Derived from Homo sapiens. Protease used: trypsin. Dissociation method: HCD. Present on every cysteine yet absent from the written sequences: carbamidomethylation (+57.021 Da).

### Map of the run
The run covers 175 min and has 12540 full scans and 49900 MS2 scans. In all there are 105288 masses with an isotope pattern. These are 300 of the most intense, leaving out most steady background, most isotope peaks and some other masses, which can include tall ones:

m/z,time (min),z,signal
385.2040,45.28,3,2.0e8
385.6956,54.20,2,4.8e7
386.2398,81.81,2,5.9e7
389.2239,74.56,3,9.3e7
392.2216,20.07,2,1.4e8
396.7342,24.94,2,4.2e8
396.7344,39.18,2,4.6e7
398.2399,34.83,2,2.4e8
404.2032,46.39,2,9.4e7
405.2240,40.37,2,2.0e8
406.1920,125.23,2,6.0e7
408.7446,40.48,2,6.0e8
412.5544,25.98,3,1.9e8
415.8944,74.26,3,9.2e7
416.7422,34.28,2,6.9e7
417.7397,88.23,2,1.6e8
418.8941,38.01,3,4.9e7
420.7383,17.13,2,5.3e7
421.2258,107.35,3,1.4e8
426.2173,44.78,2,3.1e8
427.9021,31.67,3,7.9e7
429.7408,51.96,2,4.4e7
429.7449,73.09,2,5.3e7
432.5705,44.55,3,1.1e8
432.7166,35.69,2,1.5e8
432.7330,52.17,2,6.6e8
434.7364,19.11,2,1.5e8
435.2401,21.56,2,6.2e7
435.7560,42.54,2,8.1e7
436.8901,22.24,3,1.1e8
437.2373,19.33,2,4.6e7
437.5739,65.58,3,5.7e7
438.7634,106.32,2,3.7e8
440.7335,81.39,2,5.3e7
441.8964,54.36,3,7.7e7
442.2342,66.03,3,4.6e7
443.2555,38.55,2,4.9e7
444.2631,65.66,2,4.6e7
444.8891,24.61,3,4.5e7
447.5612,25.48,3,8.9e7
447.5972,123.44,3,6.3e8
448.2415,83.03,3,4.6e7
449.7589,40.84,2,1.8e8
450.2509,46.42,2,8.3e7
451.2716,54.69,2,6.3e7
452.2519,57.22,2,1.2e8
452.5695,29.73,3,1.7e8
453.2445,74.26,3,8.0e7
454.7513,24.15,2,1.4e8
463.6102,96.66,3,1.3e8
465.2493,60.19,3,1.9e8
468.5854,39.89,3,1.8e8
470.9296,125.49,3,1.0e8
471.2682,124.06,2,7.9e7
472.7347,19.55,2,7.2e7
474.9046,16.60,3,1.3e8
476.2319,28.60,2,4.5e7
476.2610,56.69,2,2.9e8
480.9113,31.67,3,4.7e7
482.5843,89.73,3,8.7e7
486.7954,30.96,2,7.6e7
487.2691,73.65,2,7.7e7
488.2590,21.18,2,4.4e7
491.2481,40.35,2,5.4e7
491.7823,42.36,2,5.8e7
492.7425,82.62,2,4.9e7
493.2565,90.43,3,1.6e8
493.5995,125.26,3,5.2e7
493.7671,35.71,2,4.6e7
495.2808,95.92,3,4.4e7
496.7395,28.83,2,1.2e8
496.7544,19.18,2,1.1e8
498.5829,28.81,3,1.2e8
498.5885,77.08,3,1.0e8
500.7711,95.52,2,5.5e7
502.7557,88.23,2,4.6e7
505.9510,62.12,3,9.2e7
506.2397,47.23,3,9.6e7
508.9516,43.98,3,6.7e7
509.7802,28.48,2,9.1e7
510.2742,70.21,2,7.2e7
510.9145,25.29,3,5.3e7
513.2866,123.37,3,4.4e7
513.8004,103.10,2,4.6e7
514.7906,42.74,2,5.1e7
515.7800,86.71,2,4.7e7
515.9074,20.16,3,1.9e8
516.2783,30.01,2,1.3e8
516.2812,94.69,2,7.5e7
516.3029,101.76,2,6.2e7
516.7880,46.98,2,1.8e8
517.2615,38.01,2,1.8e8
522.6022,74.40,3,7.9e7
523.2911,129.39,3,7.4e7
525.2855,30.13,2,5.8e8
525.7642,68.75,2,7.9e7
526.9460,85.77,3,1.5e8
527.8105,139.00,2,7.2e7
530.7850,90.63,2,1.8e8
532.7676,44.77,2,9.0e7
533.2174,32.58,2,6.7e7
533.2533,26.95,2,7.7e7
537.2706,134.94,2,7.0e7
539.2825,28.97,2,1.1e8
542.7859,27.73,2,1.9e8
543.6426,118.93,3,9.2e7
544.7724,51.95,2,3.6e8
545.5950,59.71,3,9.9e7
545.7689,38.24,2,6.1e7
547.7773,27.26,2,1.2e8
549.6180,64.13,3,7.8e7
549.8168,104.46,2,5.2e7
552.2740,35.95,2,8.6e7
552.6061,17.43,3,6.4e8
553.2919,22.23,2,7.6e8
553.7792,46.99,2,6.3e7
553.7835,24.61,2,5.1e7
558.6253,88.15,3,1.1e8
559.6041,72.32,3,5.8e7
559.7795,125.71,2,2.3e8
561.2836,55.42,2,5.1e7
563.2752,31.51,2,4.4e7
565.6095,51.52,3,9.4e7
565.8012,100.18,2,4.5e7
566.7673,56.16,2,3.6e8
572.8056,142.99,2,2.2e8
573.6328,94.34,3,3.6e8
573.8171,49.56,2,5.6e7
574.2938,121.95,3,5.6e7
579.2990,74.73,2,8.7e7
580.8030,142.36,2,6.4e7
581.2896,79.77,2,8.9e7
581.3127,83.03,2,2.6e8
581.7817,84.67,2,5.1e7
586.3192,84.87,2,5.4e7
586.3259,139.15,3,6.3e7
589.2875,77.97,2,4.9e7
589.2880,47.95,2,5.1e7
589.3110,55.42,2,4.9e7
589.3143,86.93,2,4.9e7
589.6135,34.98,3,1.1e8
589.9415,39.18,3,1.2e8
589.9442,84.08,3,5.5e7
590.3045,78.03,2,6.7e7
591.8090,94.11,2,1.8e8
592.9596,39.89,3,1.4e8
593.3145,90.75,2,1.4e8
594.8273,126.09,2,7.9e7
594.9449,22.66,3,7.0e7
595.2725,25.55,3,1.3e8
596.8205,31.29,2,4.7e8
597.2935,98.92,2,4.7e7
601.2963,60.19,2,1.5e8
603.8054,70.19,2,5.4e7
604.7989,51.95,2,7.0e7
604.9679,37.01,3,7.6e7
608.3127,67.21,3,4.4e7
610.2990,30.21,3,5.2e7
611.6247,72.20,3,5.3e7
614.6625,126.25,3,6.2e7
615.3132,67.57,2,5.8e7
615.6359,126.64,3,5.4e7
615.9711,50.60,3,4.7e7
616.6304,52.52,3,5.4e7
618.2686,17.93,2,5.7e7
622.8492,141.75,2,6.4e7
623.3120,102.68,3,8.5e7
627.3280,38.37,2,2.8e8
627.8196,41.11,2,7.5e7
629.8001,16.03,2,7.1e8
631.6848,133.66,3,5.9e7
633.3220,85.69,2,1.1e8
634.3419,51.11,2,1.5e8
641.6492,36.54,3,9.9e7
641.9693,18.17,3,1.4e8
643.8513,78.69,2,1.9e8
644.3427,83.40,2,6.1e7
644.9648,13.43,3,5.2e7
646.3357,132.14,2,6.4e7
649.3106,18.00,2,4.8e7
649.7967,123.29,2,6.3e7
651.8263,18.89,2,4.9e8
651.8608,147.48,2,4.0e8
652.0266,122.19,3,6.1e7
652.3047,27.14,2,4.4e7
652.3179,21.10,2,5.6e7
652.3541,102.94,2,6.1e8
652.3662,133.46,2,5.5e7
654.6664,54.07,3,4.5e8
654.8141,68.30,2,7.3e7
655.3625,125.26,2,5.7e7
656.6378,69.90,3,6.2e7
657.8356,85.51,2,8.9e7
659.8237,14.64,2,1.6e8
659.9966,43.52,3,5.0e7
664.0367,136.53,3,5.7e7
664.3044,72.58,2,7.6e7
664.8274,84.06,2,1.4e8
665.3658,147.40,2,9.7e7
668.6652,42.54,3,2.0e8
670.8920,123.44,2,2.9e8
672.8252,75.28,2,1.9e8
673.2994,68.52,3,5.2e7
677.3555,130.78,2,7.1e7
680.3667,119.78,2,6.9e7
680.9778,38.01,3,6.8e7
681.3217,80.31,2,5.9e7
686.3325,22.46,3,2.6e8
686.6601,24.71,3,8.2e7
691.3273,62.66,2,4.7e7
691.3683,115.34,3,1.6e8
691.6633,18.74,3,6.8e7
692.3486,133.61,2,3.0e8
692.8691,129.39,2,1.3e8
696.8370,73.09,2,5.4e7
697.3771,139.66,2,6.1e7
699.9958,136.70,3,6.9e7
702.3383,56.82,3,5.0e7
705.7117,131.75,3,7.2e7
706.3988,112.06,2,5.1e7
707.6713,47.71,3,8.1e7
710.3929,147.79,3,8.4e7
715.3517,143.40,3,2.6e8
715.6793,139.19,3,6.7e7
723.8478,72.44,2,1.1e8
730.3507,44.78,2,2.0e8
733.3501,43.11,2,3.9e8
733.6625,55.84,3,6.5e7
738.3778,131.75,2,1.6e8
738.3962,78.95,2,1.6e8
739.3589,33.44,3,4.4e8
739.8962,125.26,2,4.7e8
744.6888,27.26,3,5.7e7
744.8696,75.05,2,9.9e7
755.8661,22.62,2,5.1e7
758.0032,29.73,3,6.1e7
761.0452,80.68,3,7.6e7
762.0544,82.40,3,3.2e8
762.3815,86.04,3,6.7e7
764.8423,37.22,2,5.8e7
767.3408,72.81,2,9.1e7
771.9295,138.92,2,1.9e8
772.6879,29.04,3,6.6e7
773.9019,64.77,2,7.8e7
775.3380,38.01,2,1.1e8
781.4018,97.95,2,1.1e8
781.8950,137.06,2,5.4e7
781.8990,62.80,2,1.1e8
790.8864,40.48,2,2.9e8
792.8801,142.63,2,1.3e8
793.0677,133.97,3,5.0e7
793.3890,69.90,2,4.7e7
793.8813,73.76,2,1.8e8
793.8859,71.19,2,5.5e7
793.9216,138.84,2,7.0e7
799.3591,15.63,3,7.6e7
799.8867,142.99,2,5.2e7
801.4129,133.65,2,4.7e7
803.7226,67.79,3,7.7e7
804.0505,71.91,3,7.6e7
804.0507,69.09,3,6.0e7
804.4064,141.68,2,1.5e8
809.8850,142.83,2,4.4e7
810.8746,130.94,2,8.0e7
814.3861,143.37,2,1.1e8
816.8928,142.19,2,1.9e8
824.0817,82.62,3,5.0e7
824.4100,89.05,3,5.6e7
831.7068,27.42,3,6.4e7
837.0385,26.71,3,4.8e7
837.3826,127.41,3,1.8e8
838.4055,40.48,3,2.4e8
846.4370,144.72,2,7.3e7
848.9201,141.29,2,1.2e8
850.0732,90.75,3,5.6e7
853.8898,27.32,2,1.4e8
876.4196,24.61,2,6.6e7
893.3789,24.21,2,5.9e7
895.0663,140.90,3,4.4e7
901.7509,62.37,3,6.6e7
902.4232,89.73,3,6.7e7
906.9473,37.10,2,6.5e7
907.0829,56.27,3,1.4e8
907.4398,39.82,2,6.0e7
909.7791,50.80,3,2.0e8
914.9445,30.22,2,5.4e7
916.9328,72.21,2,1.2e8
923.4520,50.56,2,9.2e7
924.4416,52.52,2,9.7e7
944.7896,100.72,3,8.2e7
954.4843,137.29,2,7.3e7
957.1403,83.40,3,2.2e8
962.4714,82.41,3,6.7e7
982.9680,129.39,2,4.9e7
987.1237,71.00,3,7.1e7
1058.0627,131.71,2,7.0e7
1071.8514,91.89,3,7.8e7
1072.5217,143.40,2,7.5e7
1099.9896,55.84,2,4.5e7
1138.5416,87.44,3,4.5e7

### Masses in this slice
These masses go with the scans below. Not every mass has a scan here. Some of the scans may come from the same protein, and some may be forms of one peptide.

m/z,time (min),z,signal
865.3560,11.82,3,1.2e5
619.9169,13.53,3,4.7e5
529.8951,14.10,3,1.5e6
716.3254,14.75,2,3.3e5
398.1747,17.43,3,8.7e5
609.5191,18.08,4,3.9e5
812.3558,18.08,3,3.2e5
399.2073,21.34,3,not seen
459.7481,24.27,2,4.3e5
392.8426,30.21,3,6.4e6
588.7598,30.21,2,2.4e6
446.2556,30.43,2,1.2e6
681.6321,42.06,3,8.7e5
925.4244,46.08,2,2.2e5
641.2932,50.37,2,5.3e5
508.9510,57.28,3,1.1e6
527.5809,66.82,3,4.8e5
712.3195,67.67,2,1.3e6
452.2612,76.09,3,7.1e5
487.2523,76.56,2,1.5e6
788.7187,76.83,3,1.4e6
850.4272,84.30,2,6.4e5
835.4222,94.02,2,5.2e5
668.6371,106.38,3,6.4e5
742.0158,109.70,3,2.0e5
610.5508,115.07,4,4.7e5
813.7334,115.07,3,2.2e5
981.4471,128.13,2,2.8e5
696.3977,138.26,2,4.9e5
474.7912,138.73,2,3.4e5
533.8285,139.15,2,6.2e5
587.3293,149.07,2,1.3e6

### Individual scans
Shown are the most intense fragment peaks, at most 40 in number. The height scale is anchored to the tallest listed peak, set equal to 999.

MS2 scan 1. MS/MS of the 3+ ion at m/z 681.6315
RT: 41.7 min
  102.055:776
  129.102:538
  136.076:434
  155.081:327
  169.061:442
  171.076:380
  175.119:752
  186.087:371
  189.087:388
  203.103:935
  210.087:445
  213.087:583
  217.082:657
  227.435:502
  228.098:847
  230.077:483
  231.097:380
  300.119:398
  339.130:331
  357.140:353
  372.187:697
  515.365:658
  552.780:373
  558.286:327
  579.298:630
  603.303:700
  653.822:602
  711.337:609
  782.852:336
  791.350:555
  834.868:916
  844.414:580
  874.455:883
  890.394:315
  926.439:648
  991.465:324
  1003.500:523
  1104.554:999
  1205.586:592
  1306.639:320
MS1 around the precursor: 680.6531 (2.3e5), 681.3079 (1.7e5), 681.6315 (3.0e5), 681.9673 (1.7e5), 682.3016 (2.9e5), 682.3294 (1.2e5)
First choice: GSTESCN(+0.98)TTTEDEDLKVR (confident)
What each peak is: {"y9+": 1104.554, "internal-TT": 203.103, "y14++": 834.868, "y7+": 874.455, "b3-H2O+": 228.098, "immonium E": 102.055, "y1+": 175.119, "y10++": 603.303, "y4+": 515.365, "internal-ES": 217.082, "y12++": 711.337, "y11++": 653.822, "y10+": 1205.586, "internal-TE-H2O": 213.087, "y13++": 791.350, "y8+": 1003.500, "internal-ST": 189.087, "internal-TE": 231.097, "internal-ST-H2O": 171.076, "y9++": 552.780, "b4-H2O+": 357.140, "y13-NH3++": 782.852, "y11+": 1306.639, "y15-H2O++": 890.394}

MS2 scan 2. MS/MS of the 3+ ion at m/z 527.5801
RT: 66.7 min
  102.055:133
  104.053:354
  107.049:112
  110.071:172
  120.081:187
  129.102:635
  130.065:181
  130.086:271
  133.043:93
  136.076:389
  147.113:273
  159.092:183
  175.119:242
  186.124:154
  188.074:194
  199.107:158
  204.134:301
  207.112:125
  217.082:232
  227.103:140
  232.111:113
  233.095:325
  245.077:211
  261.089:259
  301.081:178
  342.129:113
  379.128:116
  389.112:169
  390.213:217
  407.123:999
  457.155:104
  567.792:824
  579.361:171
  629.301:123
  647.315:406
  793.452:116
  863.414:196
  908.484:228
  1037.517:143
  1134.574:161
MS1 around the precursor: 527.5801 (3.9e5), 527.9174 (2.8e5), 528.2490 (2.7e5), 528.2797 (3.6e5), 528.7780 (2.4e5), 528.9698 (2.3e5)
First choice: MEGEPEDDVYLKR (confident)
What each peak is: {"y9++": 567.792, "immonium Y": 136.076, "immonium M": 104.053, "a2+": 233.095, "b2+": 261.089, "y1+": 175.119, "y7+": 908.484, "y4+": 579.361, "y9+": 1134.574, "y8+": 1037.517, "immonium E": 102.055, "y6+": 793.452, "internal-PED": 342.129, "internal-PEDD": 457.155}

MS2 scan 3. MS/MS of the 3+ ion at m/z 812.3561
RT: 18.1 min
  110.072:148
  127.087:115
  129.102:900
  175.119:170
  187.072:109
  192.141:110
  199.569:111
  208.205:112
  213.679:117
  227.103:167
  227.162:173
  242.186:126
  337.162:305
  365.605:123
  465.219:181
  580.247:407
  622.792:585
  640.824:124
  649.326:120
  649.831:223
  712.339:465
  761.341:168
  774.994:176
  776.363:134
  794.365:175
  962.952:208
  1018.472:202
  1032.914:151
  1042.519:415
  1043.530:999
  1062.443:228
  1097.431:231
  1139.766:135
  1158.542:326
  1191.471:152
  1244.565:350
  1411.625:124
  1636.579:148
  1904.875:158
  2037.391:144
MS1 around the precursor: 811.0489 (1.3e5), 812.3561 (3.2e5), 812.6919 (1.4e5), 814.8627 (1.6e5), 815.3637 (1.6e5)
First choice: LKECEDASEEPEEKDANQGEK (probable)
What each peak is: {"y1-H2O+": 129.102, "y11++": 622.792, "y11+": 1244.565, "y19++": 1097.431, "b9+": 1062.443, "y9+": 1018.472, "y7+": 761.341, "b10+": 1191.471, "y18++": 1032.914, "b2+": 242.186}

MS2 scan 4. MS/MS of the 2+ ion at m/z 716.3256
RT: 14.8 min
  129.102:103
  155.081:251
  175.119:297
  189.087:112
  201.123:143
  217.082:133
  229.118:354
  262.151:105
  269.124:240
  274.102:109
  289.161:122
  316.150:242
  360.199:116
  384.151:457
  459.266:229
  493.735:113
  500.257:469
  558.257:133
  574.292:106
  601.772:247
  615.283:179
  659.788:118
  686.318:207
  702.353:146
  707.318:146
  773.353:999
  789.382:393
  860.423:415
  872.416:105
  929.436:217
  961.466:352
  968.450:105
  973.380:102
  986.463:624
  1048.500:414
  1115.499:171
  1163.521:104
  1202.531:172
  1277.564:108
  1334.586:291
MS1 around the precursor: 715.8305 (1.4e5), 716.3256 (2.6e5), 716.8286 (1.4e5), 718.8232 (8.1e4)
First choice: PGNDSTASQDVANR (confident)
What each peak is: {"b4+": 384.151, "y8+": 860.423, "y10+": 1048.500, "y7+": 789.382, "y9+": 961.466, "y1+": 175.119, "y13+": 1334.586, "b2+": 155.081, "b3+": 269.124, "y4+": 459.266, "y6+": 702.353, "prec-H2O++": 707.318, "y2+": 289.161, "y3+": 360.199, "internal-ST": 189.087, "y12+": 1277.564, "y5+": 574.292, "y11+": 1163.521, "b10+": 973.380}

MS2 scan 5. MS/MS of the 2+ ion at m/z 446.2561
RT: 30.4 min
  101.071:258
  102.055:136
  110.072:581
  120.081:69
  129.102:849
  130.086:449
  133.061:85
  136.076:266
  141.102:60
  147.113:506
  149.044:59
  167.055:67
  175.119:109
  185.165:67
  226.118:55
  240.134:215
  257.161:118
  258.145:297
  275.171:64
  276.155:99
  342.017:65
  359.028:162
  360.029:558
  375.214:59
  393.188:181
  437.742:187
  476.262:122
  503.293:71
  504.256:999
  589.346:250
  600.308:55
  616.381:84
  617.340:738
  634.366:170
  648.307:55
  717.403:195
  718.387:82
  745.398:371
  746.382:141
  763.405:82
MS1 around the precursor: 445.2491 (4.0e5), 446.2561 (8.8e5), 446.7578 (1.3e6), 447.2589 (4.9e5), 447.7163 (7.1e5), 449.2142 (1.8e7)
First choice: RAFELQK (probable)
What each peak is: {"b4+": 504.256, "y1-H2O+": 129.102, "b5+": 617.340, "y1+": 147.113, "y1-NH3+": 130.086, "b6+": 745.398, "y2-NH3+": 258.145, "immonium Q": 101.071, "a5+": 589.346, "a6+": 717.403, "prec-NH3++": 437.742, "immonium E": 102.055, "a4+": 476.262, "y2-H2O+": 257.161, "immonium F": 120.081, "y2+": 275.171, "b3+": 375.214, "b5-NH3+": 600.308}

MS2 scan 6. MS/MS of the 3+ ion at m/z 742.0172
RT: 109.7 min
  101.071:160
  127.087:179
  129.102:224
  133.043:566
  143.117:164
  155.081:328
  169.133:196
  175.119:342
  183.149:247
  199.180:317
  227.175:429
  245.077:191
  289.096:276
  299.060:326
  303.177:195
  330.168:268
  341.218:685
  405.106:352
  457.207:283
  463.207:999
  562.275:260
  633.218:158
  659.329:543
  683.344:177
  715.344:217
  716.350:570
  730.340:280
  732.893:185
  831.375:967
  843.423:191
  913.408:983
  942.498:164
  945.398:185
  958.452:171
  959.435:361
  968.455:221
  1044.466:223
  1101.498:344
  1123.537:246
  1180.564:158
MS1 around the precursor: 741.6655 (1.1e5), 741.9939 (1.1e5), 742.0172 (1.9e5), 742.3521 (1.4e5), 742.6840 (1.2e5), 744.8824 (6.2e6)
First choice: KSQDQWDGVGPLPDCAEPPK (probable)
What each peak is: {"y8+": 913.408, "y3+": 341.218, "immonium C(cam)": 133.043, "b10+": 1101.498, "y8++": 457.207, "y10++": 562.275, "y10+": 1123.537, "y1-H2O+": 129.102, "b9+": 1044.466, "b8+": 945.398, "immonium Q": 101.071, "y11+": 1180.564}

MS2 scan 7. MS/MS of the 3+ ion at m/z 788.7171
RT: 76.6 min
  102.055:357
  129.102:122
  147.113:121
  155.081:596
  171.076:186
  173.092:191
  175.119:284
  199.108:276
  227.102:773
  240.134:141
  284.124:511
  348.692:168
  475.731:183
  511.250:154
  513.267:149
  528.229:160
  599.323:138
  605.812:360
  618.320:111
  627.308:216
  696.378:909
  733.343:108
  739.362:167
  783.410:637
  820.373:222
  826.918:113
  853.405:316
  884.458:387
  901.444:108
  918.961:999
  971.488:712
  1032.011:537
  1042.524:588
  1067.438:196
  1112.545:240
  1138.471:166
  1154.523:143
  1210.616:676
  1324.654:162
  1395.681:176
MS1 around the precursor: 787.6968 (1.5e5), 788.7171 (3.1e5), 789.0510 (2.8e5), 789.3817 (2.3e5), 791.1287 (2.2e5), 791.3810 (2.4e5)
First choice: ATEPEPSGSIANPAASTSPSLSHR (confident)
What each peak is: {"y19++": 918.961, "y6+": 696.378, "internal-EP": 227.102, "y9+": 971.488, "y12+": 1210.616, "y7+": 783.410, "b2-H2O+": 155.081, "y10+": 1042.524, "y21++": 1032.011, "b3-H2O+": 284.124, "y8+": 884.458, "y12++": 605.812, "immonium E": 102.055, "y1+": 175.119, "internal-EP-CO": 199.108, "b2+": 173.092, "y6++": 348.692, "y13+": 1324.654, "b5+": 528.229, "internal-PSGSIA": 513.267, "b12+": 1154.523, "internal-PAA": 240.134, "y5+": 599.323, "y17++": 826.918}

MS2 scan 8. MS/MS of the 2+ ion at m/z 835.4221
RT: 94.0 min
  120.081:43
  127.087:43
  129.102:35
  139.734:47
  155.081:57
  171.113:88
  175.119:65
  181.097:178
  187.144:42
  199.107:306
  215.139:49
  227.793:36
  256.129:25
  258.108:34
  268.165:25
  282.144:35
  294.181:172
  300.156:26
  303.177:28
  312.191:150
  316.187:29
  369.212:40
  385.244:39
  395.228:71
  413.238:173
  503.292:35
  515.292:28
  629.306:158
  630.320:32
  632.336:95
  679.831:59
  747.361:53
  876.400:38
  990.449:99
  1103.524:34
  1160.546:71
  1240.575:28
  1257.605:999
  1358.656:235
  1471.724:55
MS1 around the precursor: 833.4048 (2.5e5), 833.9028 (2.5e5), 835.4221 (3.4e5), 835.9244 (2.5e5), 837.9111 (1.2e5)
First choice: PTITPGLNEDESLQR (confident)
What each peak is: {"y11+": 1257.605, "b2+": 199.107, "y12+": 1358.656, "b2-H2O+": 181.097, "b4+": 413.238, "b3-H2O+": 294.181, "y11++": 629.306, "b3+": 312.191, "y8+": 990.449, "y5+": 632.336, "a2+": 171.113, "y10+": 1160.546, "b4-H2O+": 395.228, "y1+": 175.119, "y12++": 679.831, "internal-PG": 155.081, "y13+": 1471.724, "y6+": 747.361, "internal-TI": 215.139, "internal-PG-CO": 127.087, "internal-TI-CO": 187.144, "internal-ITPG": 369.212, "a4+": 385.244, "y7+": 876.400, "y4+": 503.292, "y9+": 1103.524, "internal-TIT": 316.187, "y11-NH3+": 1240.575, "y2+": 303.177, "internal-PGL": 268.165, "internal-TPG": 256.129}

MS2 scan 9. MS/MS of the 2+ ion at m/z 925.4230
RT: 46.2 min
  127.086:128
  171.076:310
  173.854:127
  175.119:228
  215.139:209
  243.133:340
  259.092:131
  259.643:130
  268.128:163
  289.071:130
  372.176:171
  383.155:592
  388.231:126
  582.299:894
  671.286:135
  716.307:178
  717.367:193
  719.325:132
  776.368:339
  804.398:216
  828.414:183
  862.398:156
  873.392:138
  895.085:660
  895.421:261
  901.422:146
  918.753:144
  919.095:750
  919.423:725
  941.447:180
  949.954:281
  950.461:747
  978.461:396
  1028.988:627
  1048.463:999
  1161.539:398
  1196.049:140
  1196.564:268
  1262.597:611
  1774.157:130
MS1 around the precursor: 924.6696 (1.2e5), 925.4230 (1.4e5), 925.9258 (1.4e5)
First choice: IEESETIEDSSNQAAAR (confident)
What each peak is: {"y10+": 1048.463, "y9+": 919.423, "y12+": 1262.597, "y11+": 1161.539, "b2+": 243.133, "y1+": 175.119, "y8+": 804.398, "a2+": 215.139, "y7+": 717.367, "b3+": 372.176, "b6-H2O+": 671.286, "y4+": 388.231}

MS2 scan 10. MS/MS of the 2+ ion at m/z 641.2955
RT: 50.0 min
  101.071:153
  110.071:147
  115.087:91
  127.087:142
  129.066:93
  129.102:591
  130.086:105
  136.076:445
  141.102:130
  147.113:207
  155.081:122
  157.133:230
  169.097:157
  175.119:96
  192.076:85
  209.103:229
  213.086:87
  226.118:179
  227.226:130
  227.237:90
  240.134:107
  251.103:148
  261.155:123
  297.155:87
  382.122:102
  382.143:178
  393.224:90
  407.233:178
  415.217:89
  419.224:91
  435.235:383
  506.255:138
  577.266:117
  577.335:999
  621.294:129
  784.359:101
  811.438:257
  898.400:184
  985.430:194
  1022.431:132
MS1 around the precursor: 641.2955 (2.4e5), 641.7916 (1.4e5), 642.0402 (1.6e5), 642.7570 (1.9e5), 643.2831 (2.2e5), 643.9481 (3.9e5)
First choice: AGPASNYADPYR (confident)
What each peak is: {"immonium Y": 136.076, "y3+": 435.235, "y8+": 985.430, "y7+": 898.400, "b3+": 226.118, "a2+": 101.071, "y5+": 621.294, "y10++": 577.266, "y6+": 784.359, "y1+": 175.119, "b2+": 129.066, "b4+": 297.155}

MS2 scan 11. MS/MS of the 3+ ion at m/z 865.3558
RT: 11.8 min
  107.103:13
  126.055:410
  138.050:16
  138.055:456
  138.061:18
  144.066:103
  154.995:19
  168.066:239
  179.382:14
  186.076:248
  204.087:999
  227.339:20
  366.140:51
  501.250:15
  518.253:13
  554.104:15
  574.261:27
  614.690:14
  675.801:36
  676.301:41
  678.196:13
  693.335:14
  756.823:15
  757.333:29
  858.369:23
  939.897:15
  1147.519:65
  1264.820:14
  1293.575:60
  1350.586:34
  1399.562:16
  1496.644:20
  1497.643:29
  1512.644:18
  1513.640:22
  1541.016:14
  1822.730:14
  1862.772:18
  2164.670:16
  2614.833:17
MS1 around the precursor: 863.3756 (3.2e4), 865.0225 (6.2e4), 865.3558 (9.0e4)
First choice: no reliable match

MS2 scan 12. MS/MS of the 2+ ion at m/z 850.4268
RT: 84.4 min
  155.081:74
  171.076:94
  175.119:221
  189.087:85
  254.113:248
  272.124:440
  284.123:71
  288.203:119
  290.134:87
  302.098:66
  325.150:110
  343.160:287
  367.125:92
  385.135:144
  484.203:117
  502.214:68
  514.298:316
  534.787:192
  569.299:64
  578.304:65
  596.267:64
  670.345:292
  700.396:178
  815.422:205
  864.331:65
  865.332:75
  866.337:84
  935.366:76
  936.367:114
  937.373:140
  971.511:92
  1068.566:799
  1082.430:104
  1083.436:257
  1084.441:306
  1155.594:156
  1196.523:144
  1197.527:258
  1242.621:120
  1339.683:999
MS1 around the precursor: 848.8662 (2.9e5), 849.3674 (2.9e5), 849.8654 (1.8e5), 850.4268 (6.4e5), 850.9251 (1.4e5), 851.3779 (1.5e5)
First choice: TSTAPSSPGVDSVPLQ(+0.98)R (probable)
What each peak is: {"y13+": 1339.683, "y10+": 1068.566, "b3-H2O+": 272.124, "y4+": 514.298, "y13++": 670.345, "b4-H2O+": 343.160, "y1+": 175.119, "y7+": 815.422, "y10++": 534.787, "y6+": 700.396, "y11+": 1155.594, "y12+": 1242.621, "b2-H2O+": 171.076, "y9+": 971.511, "b3+": 290.134, "b2+": 189.087, "internal-PG": 155.081, "y11++": 578.304, "y11-H2O++": 569.299}

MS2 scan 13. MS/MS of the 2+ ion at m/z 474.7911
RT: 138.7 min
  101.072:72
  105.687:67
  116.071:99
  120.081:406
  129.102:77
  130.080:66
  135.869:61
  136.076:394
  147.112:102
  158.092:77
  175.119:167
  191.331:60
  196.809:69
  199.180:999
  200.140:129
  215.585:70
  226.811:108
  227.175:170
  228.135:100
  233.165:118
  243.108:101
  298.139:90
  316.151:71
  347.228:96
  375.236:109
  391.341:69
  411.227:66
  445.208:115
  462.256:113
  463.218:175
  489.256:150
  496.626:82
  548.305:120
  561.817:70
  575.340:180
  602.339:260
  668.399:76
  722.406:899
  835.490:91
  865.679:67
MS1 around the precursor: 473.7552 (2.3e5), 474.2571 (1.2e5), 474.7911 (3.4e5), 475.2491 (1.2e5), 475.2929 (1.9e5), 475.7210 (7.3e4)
First choice: LIFLDSIK (confident)
What each peak is: {"a2+": 199.180, "y6+": 722.406, "immonium F": 120.081, "y5+": 575.340, "internal-FLDS": 463.218, "b2+": 227.175, "y4+": 462.256, "y1+": 147.112, "y3+": 347.228, "y7+": 835.490, "internal-LDS-H2O": 298.139, "y1-H2O+": 129.102, "internal-LDS": 316.151}

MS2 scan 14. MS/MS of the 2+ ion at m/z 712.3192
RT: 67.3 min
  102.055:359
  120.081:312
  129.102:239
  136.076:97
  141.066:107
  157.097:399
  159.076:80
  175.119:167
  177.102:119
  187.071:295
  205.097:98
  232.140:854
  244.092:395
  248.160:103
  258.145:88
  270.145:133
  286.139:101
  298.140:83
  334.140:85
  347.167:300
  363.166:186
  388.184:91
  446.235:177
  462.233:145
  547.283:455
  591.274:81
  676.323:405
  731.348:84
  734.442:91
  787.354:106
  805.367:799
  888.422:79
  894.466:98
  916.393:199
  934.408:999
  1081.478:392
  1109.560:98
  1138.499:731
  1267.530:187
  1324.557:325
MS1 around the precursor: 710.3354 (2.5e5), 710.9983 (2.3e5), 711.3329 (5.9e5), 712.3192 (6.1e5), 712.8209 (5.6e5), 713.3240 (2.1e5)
First choice: VGEGFEEETVDGR (confident)
What each peak is: {"y8+": 934.408, "y2+": 232.140, "y7+": 805.367, "y10+": 1138.499, "y5+": 547.283, "y6+": 676.323, "b2+": 157.097, "internal-GEG": 244.092, "y9+": 1081.478, "immonium E": 102.055, "y12+": 1324.557, "immonium F": 120.081, "y3+": 347.167, "internal-GE": 187.071, "a2+": 129.102, "y8-H2O+": 916.393, "y11+": 1267.530, "y4+": 446.235, "y1+": 175.119, "internal-GF-CO": 177.102, "y7-H2O+": 787.354, "b3+": 286.139, "internal-GF": 205.097, "a3+": 258.145, "internal-EGF": 334.140, "internal-GE-CO": 159.076}

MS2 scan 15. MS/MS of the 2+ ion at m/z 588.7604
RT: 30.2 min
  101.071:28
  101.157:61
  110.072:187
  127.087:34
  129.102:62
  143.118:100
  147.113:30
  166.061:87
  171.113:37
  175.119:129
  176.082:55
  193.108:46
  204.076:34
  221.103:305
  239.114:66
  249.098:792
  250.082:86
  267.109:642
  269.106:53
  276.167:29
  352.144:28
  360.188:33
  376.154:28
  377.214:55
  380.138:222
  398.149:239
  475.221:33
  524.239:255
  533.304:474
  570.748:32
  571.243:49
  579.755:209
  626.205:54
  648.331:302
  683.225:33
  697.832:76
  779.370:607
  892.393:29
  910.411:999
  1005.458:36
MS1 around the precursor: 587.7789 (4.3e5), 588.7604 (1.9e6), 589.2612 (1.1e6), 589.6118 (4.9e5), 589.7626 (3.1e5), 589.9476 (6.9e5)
First choice: EHMMDGVTTR (confident)
What each peak is: {"y8+": 910.411, "b2-H2O+": 249.098, "b2+": 267.109, "y7+": 779.370, "y5+": 533.304, "y6+": 648.331, "y9++": 524.239, "b3+": 398.149, "b3-H2O+": 380.138, "prec-H2O++": 579.755, "immonium H": 110.072, "y1+": 175.119, "a2+": 239.114, "y3+": 377.214, "b5-H2O+": 626.205, "internal-HM": 269.106, "b6-H2O+": 683.225, "y3-NH3+": 360.188, "y8-H2O+": 892.393, "y2+": 276.167}

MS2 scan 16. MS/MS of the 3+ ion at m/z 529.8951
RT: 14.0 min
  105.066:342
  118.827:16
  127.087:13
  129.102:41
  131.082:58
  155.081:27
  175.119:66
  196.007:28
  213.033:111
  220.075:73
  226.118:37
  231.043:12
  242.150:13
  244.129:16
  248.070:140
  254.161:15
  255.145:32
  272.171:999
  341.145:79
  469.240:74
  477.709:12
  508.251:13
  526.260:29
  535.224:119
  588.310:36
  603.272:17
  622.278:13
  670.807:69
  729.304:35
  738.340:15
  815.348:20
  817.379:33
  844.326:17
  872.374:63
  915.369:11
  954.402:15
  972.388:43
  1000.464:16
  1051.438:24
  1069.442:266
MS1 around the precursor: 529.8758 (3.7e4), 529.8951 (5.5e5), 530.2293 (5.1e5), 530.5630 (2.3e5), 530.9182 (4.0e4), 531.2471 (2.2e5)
First choice: SCPGADKGPDTDDPR (confident)
What each peak is: {"y2+": 272.171, "b2+": 248.070, "internal-PGAD": 341.145, "internal-PGADK": 469.240, "a2+": 220.075, "y13++": 670.807, "y1+": 175.119, "y8+": 872.374, "internal-PGA": 226.118, "y2-NH3+": 255.145, "internal-PGADKG": 526.260, "internal-PG": 155.081, "y7+": 815.348, "y5+": 603.272, "y9+": 1000.464, "internal-DK": 244.129, "y2-H2O+": 254.161, "y12++": 622.278, "internal-PG-CO": 127.087}

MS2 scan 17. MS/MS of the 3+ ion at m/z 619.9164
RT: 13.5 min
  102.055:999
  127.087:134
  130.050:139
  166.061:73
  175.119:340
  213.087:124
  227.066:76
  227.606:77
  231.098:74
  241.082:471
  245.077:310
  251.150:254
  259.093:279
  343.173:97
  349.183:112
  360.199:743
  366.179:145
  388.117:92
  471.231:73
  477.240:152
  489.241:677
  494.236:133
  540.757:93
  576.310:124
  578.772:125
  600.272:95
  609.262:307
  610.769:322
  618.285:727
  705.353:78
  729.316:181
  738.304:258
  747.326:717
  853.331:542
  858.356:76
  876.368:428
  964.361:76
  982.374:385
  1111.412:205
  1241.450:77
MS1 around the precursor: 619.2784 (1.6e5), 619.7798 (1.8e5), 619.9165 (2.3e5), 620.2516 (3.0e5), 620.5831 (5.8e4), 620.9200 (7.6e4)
First choice: IHDQDEDEEEEEGQR (confident)
What each peak is: {"immonium E": 102.055, "y3+": 360.199, "y5+": 618.285, "y6+": 747.326, "y4+": 489.241, "b7+": 853.331, "internal-EE-H2O": 241.082, "y7+": 876.368, "b8+": 982.374, "y1+": 175.119, "internal-DE": 245.077, "b5+": 609.262, "internal-EE": 259.093, "b6+": 738.304, "b2+": 251.150, "b9+": 1111.412, "y6-H2O+": 729.316, "b3+": 366.179, "b4+": 494.236, "y3-NH3+": 343.173, "y5-H2O+": 600.272, "b8-H2O+": 964.361, "internal-DE-H2O": 227.066, "y7-H2O+": 858.356, "internal-EE-CO": 231.098, "y4-H2O+": 471.231}

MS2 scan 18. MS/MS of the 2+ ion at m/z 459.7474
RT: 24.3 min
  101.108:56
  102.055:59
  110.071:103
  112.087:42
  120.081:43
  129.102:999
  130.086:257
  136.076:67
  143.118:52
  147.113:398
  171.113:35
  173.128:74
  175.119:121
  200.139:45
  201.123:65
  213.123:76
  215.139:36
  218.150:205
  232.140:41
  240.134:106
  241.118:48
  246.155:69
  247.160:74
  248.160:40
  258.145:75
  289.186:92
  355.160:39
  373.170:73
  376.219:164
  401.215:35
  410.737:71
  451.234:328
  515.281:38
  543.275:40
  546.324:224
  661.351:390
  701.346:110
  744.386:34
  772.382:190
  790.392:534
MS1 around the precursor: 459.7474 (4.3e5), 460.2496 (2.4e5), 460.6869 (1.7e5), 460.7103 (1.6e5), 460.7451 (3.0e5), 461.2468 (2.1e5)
First choice: KEEKQEK (probable)
What each peak is: {"y1-H2O+": 129.102, "y6+": 790.392, "y1+": 147.113, "y5+": 661.351, "prec-NH3++": 451.234, "y1-NH3+": 130.086, "b6+": 772.382, "b2-H2O+": 240.134, "b2+": 258.145, "immonium E": 102.055, "a1+": 101.108, "b2-NH3+": 241.118, "b4+": 515.281, "a6+": 744.386}

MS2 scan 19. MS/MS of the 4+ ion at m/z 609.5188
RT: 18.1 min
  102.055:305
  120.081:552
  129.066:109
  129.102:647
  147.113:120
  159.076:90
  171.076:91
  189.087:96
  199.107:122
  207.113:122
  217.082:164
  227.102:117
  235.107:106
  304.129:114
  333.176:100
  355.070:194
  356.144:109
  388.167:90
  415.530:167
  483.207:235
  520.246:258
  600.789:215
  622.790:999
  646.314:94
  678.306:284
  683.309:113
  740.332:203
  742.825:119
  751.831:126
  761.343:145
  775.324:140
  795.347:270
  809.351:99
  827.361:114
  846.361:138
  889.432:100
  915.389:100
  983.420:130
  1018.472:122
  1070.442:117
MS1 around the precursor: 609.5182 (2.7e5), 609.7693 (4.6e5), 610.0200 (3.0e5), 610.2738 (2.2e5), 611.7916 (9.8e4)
The same neutral mass as scan 3, in a different charge state and at about the same time. The peaks in common include scan 3's y7+, y9+ and y11++.
First choice: LKECEDASEEPEEKDANQGEK (confident)
What each peak is: {"y11++": 622.790, "y1-H2O+": 129.102, "immonium E": 102.055, "y12-H2O++": 678.306, "y14++": 795.347, "y11+++": 415.530, "internal-SE": 217.082, "y7+": 761.343, "b6+": 775.324, "b7+": 846.361, "y13++": 751.831, "internal-EP-CO": 199.107, "y9+": 1018.472, "y1+": 147.113, "y13-H2O++": 742.825, "internal-EP": 227.102, "internal-EEP": 356.144, "y3+": 333.176, "b8-H2O+": 915.389, "y8+": 889.432, "internal-SE-CO": 189.087, "y6+": 646.314, "internal-AS": 159.076, "b6++": 388.167}

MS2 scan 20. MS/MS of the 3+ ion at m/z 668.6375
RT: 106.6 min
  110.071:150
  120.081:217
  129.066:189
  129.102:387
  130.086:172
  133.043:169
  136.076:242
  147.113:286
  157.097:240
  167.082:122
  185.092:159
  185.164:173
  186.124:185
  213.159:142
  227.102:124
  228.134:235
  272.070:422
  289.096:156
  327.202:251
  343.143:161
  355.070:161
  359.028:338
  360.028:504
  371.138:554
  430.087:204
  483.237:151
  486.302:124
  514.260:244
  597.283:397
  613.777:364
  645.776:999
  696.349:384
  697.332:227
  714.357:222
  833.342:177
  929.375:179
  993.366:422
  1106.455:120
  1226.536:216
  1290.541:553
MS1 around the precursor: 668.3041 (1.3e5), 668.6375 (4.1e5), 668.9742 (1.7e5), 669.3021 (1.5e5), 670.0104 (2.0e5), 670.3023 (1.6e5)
First choice: QCVINVPSLCGM(+15.99)DHTEK (probable)
What each peak is: {"y11++": 645.776, "b3-NH3+": 371.138, "y11+": 1290.541, "y8+": 993.366, "b2-NH3+": 272.070, "b5-H2O+": 597.283, "y1-H2O+": 129.102, "b6-H2O+": 696.349, "y11-CH4SO++": 613.777, "y1+": 147.113, "internal-VIN": 327.202, "y4+": 514.260, "internal-PS-CO": 157.097, "internal-IN": 228.134, "b6-NH3+": 697.332, "b6+": 714.357, "y11-CH4SO+": 1226.536, "y8-CH4SO+": 929.375, "y7+": 833.342, "internal-VI-CO": 185.164, "y1-NH3+": 130.086, "immonium C(cam)": 133.043, "internal-PS": 185.092, "b2+": 289.096, "b4-H2O+": 483.237, "immonium H": 110.071, "internal-VI": 213.159, "internal-PS-H2O": 167.082, "y9+": 1106.455}

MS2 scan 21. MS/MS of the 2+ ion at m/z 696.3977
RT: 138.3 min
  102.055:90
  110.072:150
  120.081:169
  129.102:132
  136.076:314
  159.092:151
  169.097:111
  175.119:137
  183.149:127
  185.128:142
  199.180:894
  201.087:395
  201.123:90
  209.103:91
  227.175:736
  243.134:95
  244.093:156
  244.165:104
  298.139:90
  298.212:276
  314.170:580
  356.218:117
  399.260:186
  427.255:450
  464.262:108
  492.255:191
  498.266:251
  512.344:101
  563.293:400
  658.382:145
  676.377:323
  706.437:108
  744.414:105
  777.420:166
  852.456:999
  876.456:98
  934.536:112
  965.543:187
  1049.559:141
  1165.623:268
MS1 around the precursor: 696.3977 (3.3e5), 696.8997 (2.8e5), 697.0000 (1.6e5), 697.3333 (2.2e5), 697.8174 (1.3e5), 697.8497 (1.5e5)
First choice: LLAELPASVHALTG (probable)
What each peak is: {"y9+": 852.456, "a2+": 199.180, "b2+": 227.175, "internal-LAE": 314.170, "b4+": 427.255, "internal-PASVHA": 563.293, "internal-AE": 201.087, "b3+": 298.212, "y12+": 1165.623, "y5+": 498.266, "internal-PASVH": 492.255, "y10+": 965.543, "a4+": 399.260, "immonium H": 110.072, "internal-LA": 185.128, "internal-PA": 169.097, "internal-EL": 243.134, "internal-HA": 209.103, "immonium E": 102.055}

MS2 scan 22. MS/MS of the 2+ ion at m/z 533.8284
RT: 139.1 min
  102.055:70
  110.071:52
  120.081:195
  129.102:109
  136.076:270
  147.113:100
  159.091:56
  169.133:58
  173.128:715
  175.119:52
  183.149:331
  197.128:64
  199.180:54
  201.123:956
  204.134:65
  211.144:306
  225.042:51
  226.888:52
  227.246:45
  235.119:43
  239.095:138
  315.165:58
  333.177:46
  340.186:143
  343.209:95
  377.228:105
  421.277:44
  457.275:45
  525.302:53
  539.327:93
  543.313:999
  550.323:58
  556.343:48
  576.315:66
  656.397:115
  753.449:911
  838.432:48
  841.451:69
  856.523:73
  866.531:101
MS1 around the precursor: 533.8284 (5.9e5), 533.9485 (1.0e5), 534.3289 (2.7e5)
First choice: SLLPLPLEGK (confident)
What each peak is: {"y5+": 543.313, "b2+": 201.123, "y7+": 753.449, "a2+": 173.128, "internal-LP-CO": 183.149, "internal-LP": 211.144, "internal-PLE": 340.186, "y6+": 656.397, "y1-H2O+": 129.102, "y7++": 377.228, "y8+": 866.531, "y1+": 147.113, "immonium E": 102.055, "y2+": 204.134, "internal-PLPLE": 550.323, "y3-H2O+": 315.165, "y5-H2O+": 525.302, "y3+": 333.177, "internal-LPLP": 421.277}

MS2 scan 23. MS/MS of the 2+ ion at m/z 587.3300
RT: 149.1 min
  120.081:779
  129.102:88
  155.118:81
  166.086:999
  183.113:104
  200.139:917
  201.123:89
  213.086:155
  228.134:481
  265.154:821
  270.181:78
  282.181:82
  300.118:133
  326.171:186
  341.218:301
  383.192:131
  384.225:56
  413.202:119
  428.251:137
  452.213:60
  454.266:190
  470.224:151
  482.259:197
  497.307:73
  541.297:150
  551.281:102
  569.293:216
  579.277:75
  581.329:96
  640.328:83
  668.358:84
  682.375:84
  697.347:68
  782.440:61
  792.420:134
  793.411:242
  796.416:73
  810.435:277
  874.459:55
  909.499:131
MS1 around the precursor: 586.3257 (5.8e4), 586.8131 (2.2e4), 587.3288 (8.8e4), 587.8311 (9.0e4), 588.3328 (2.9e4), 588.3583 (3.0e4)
First choice: NLISPDLGVVF (confident)
What each peak is: {"y1+": 166.086, "a2+": 200.139, "y2+": 265.154, "immonium F": 120.081, "b2+": 228.134, "b3+": 341.218, "b8+": 810.435, "b8-NH3+": 793.411, "internal-PDLGV": 482.259, "internal-PDL": 326.171, "internal-PD": 213.086, "b4+": 428.251, "b8-H2O+": 792.420, "internal-SPD": 300.118, "internal-PDLG": 383.192, "b9+": 909.499, "internal-ISPD": 413.202, "internal-IS-H2O": 183.113, "internal-PDLGVV": 581.329, "internal-IS": 201.123, "b6+": 640.328, "internal-LGV": 270.181, "a8+": 782.440}

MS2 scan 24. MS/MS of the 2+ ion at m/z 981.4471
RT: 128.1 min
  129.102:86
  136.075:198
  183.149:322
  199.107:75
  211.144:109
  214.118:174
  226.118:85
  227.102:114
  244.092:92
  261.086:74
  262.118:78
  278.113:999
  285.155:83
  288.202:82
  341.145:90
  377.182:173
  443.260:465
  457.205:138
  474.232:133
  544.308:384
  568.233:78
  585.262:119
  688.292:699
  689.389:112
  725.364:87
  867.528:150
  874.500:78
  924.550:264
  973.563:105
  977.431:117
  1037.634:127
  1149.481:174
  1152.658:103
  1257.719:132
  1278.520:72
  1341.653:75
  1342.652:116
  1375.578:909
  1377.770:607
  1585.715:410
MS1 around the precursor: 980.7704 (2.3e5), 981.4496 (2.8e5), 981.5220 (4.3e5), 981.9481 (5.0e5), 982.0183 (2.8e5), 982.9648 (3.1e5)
First choice: YNVPIPEGDEEGNMELR (confident)
What each peak is: {"b2+": 278.113, "y12+": 1375.578, "y12++": 688.292, "y14+": 1585.715, "internal-PI-CO": 183.149, "immonium Y": 136.075, "y10+": 1149.481, "internal-NV": 214.118, "b3+": 377.182, "b4-NH3+": 457.205, "b4+": 474.232, "y8+": 977.431, "internal-PE": 227.102, "internal-PI": 211.144, "y2+": 288.202, "internal-PE-CO": 199.107, "b2-NH3+": 261.086, "y11+": 1278.520}

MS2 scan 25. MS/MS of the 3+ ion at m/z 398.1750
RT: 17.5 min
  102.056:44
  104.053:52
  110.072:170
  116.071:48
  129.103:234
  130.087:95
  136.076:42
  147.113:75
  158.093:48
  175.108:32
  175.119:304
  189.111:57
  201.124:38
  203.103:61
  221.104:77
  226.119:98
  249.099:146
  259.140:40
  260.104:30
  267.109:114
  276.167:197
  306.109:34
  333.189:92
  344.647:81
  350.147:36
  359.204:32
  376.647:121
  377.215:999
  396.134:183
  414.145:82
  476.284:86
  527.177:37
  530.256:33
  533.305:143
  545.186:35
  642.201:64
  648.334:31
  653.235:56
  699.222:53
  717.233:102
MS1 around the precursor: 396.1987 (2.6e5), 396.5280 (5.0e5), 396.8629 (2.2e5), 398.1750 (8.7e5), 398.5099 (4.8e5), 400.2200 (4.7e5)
Compared with scan 15, the neutral mass is about 16.00 Da heavier. Recurring here: that scan's b2+, y1+, y2+, y3+, y5+ and y6+. Moved by the same mass: that scan's b3+ to 414.145.
First choice: EHM(+15.99)MDGVTTR (confident)
What each peak is: {"y3+": 377.215, "y1+": 175.119, "y2+": 276.167, "b3-H2O+": 396.134, "immonium H": 110.072, "b2-H2O+": 249.099, "y5+": 533.305, "b2+": 267.109, "b6+": 717.233, "y4+": 476.284, "b3+": 414.145, "b5-H2O+": 642.201, "internal-TT": 203.103, "y3++": 189.111, "b6-CH4SO+": 653.235, "b6-H2O+": 699.222, "immonium M": 104.053, "y1-NH3+": 158.093, "a1+": 102.056, "y2-NH3+": 259.140, "internal-VT": 201.124, "b4-H2O+": 527.177, "b3-CH4SO+": 350.147, "b4+": 545.186, "y3-H2O+": 359.204, "internal-TT-CO": 175.108, "y6+": 648.334}

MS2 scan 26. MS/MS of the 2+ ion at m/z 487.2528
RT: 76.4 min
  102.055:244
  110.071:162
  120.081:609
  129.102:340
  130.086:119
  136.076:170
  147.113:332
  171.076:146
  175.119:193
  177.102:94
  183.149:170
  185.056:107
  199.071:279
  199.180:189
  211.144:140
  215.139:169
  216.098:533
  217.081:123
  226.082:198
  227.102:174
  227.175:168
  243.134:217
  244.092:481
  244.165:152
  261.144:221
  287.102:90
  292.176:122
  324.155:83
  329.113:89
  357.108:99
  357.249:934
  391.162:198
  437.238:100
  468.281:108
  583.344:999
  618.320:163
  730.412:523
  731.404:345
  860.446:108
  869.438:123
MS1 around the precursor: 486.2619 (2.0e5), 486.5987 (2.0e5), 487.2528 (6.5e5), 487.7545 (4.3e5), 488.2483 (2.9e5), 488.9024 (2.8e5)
First choice: NEFPEPIK (probable)
What each peak is: {"y5+": 583.344, "y3+": 357.249, "immonium F": 120.081, "a2+": 216.098, "y6+": 730.412, "b2+": 244.092, "y1-H2O+": 129.102, "y1+": 147.113, "immonium E": 102.055, "b2-H2O+": 226.082, "b3+": 391.162, "internal-PE": 227.102, "internal-PI-CO": 183.149, "internal-PI": 211.144, "y5++": 292.176, "y1-NH3+": 130.086, "y4-H2O+": 468.281, "internal-PEPI": 437.238, "internal-PEP": 324.155}

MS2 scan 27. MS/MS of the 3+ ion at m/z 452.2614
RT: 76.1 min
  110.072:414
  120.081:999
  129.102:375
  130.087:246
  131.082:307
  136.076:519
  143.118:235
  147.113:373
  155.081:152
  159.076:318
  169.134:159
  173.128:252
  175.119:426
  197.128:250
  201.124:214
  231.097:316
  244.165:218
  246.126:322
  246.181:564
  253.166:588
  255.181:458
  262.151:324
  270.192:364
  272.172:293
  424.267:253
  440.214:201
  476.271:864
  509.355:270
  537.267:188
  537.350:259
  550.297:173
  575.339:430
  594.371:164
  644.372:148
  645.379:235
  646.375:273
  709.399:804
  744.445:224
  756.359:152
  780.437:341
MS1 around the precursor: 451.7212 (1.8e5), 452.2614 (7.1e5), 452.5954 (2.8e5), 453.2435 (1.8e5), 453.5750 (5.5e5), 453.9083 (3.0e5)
First choice: LRPGLGDAVTEVK (confident)
What each peak is: {"y4+": 476.271, "b7+": 709.399, "b2-NH3+": 253.166, "y2+": 246.181, "y5+": 575.339, "b3-H2O++": 175.119, "y1-H2O+": 129.102, "y1+": 147.113, "b2+": 270.192, "b8+": 780.437, "internal-TE": 231.097, "y6+": 646.375, "a5+": 509.355, "b5+": 537.350, "b4+": 424.267, "internal-VT-CO": 173.128, "y1-NH3+": 130.087, "internal-VT": 201.124, "internal-PGLGD": 440.214, "b6+": 594.371, "internal-PG": 155.081}

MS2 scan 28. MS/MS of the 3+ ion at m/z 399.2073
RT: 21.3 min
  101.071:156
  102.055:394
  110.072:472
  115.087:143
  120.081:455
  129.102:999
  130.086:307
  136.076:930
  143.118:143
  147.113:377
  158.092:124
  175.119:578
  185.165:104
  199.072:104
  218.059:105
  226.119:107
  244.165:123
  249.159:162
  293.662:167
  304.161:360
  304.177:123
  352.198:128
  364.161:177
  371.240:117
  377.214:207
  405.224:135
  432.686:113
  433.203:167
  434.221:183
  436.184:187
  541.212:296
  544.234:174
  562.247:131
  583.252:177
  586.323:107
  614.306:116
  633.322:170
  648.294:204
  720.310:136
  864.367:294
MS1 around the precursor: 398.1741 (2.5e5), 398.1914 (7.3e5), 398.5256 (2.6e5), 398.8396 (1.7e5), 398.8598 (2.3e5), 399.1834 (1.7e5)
First choice: IHTPVSQEER (confident)
What each peak is: {"y1+": 175.119, "immonium H": 110.072, "immonium E": 102.055, "y2+": 304.161, "y5+": 648.294, "y4-NH3+": 544.234, "y3+": 433.203, "immonium Q": 101.071, "b3+": 352.198, "y1-NH3+": 158.092}

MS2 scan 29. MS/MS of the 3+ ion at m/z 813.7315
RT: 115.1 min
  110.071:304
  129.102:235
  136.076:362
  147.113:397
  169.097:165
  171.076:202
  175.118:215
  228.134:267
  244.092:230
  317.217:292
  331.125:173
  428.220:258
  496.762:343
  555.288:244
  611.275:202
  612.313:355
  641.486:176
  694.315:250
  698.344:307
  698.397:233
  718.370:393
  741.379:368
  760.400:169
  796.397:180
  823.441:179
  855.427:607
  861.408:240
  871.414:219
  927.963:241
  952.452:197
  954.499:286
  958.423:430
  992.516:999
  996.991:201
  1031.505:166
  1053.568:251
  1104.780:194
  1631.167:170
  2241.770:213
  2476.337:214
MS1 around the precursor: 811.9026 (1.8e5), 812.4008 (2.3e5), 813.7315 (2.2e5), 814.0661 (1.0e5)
First choice: SSSSVHLMEPQ(+0.98)TTVVHNATDGIK (probable)
What each peak is: {"y8+": 855.427, "b9+": 958.423, "y1+": 147.113, "y7+": 718.370, "y14++": 741.379, "b7+": 698.344, "immonium H": 110.071, "y3+": 317.217, "y9+": 954.499, "y8++": 428.220, "y10+": 1053.568, "y17++": 927.963, "b16++": 861.408, "y1-H2O+": 129.102, "b3-H2O+": 244.092, "y16++": 871.414, "b4-H2O+": 331.125}

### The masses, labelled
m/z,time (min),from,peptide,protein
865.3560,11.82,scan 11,unlabelled,-
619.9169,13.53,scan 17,IHDQDEDEEEEEGQR,NSFL1C
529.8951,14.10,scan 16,SCPGADKGPDTDDPR,PRKCA
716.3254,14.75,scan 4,PGNDSTASQDVANR,PRKCA
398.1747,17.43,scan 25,EHM(+15.99)MDGVTTR,PRKCA
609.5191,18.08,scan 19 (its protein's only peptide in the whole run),LKECEDASEEPEEKDANQGEK,SLC43A2 (rests on one peptide)
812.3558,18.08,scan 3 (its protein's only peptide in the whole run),LKECEDASEEPEEKDANQGEK,SLC43A2 (rests on one peptide)
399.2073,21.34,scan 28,IHTPVSQEER,AKAP9
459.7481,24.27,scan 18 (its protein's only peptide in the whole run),KEEKQEK,MINAR2 (rests on one peptide)
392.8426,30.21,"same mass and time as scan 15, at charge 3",EHMMDGVTTR,PRKCA
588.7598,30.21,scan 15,EHMMDGVTTR,PRKCA
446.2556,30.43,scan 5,RAFELQK,FLOT2
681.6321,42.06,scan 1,GSTESCN(+0.98)TTTEDEDLKVR,CAMK2G
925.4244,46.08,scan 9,IEESETIEDSSNQAAAR,OXR1
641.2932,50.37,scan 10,AGPASNYADPYR,CTNND2
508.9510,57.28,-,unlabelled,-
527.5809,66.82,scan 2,MEGEPEDDVYLKR,MRPL1
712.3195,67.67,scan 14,VGEGFEEETVDGR,CRABP1
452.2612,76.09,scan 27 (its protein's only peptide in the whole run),LRPGLGDAVTEVK,GABRA3 (rests on one peptide)
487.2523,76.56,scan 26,NEFPEPIK,RAB7A
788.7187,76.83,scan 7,ATEPEPSGSIANPAASTSPSLSHR,MAP1B
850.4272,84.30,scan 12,TSTAPSSPGVDSVPLQ(+0.98)R,CTNND2
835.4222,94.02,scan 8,PTITPGLNEDESLQR,CASK
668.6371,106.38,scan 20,QCVINVPSLCGM(+15.99)DHTEK,PRKCA
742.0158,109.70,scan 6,KSQDQWDGVGPLPDCAEPPK,CTNND2
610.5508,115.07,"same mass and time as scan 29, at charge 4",SSSSVHLMEPQ(+0.98)TTVVHNATDGIK,CAMK2G
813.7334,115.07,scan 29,SSSSVHLMEPQ(+0.98)TTVVHNATDGIK,CAMK2G
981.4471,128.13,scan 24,YNVPIPEGDEEGNMELR,PRKCA
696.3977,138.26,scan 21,LLAELPASVHALTG,FLOT2
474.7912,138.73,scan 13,LIFLDSIK,AKAP9
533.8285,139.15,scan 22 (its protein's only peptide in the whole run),SLLPLPLEGK,LRFN2 (rests on one peptide)
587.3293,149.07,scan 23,NLISPDLGVVF,MAP1B

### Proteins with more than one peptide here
- Scans 1 and 29: 2 peptides of Isoform 5 of Calcium/calmodulin-dependent protein kinase type II subunit gamma (CAMK2G, Q13555-5). These scans cover residues 355-395 of its 527 residues.
- Scans 4, 15, 16, 20, 24 and 25: 5 peptides of Protein kinase C alpha type (PRKCA, P17252). These scans cover residues 6-19, 85-99, 142-158, 286-302 and 487-496 of its 672 residues.
- Scans 5 and 21: 2 peptides of Flotillin-2 (FLOT2, Q14254). These scans cover residues 217-223 and 398-411 of its 428 residues.
- Scans 6, 10 and 12: 3 peptides of Catenin delta-2 (CTNND2, Q9UQB3). These scans cover residues 455-471, 493-504 and 817-836 of its 1225 residues.
- Scans 7 and 23: 2 peptides of Microtubule-associated protein 1B (MAP1B, P46821). These scans cover residues 8-31 and 348-358 of its 2468 residues.
- Scans 13 and 28: 2 peptides of A-kinase anchor protein 9 (AKAP9, Q99996). These scans cover residues 793-810 of its 3907 residues.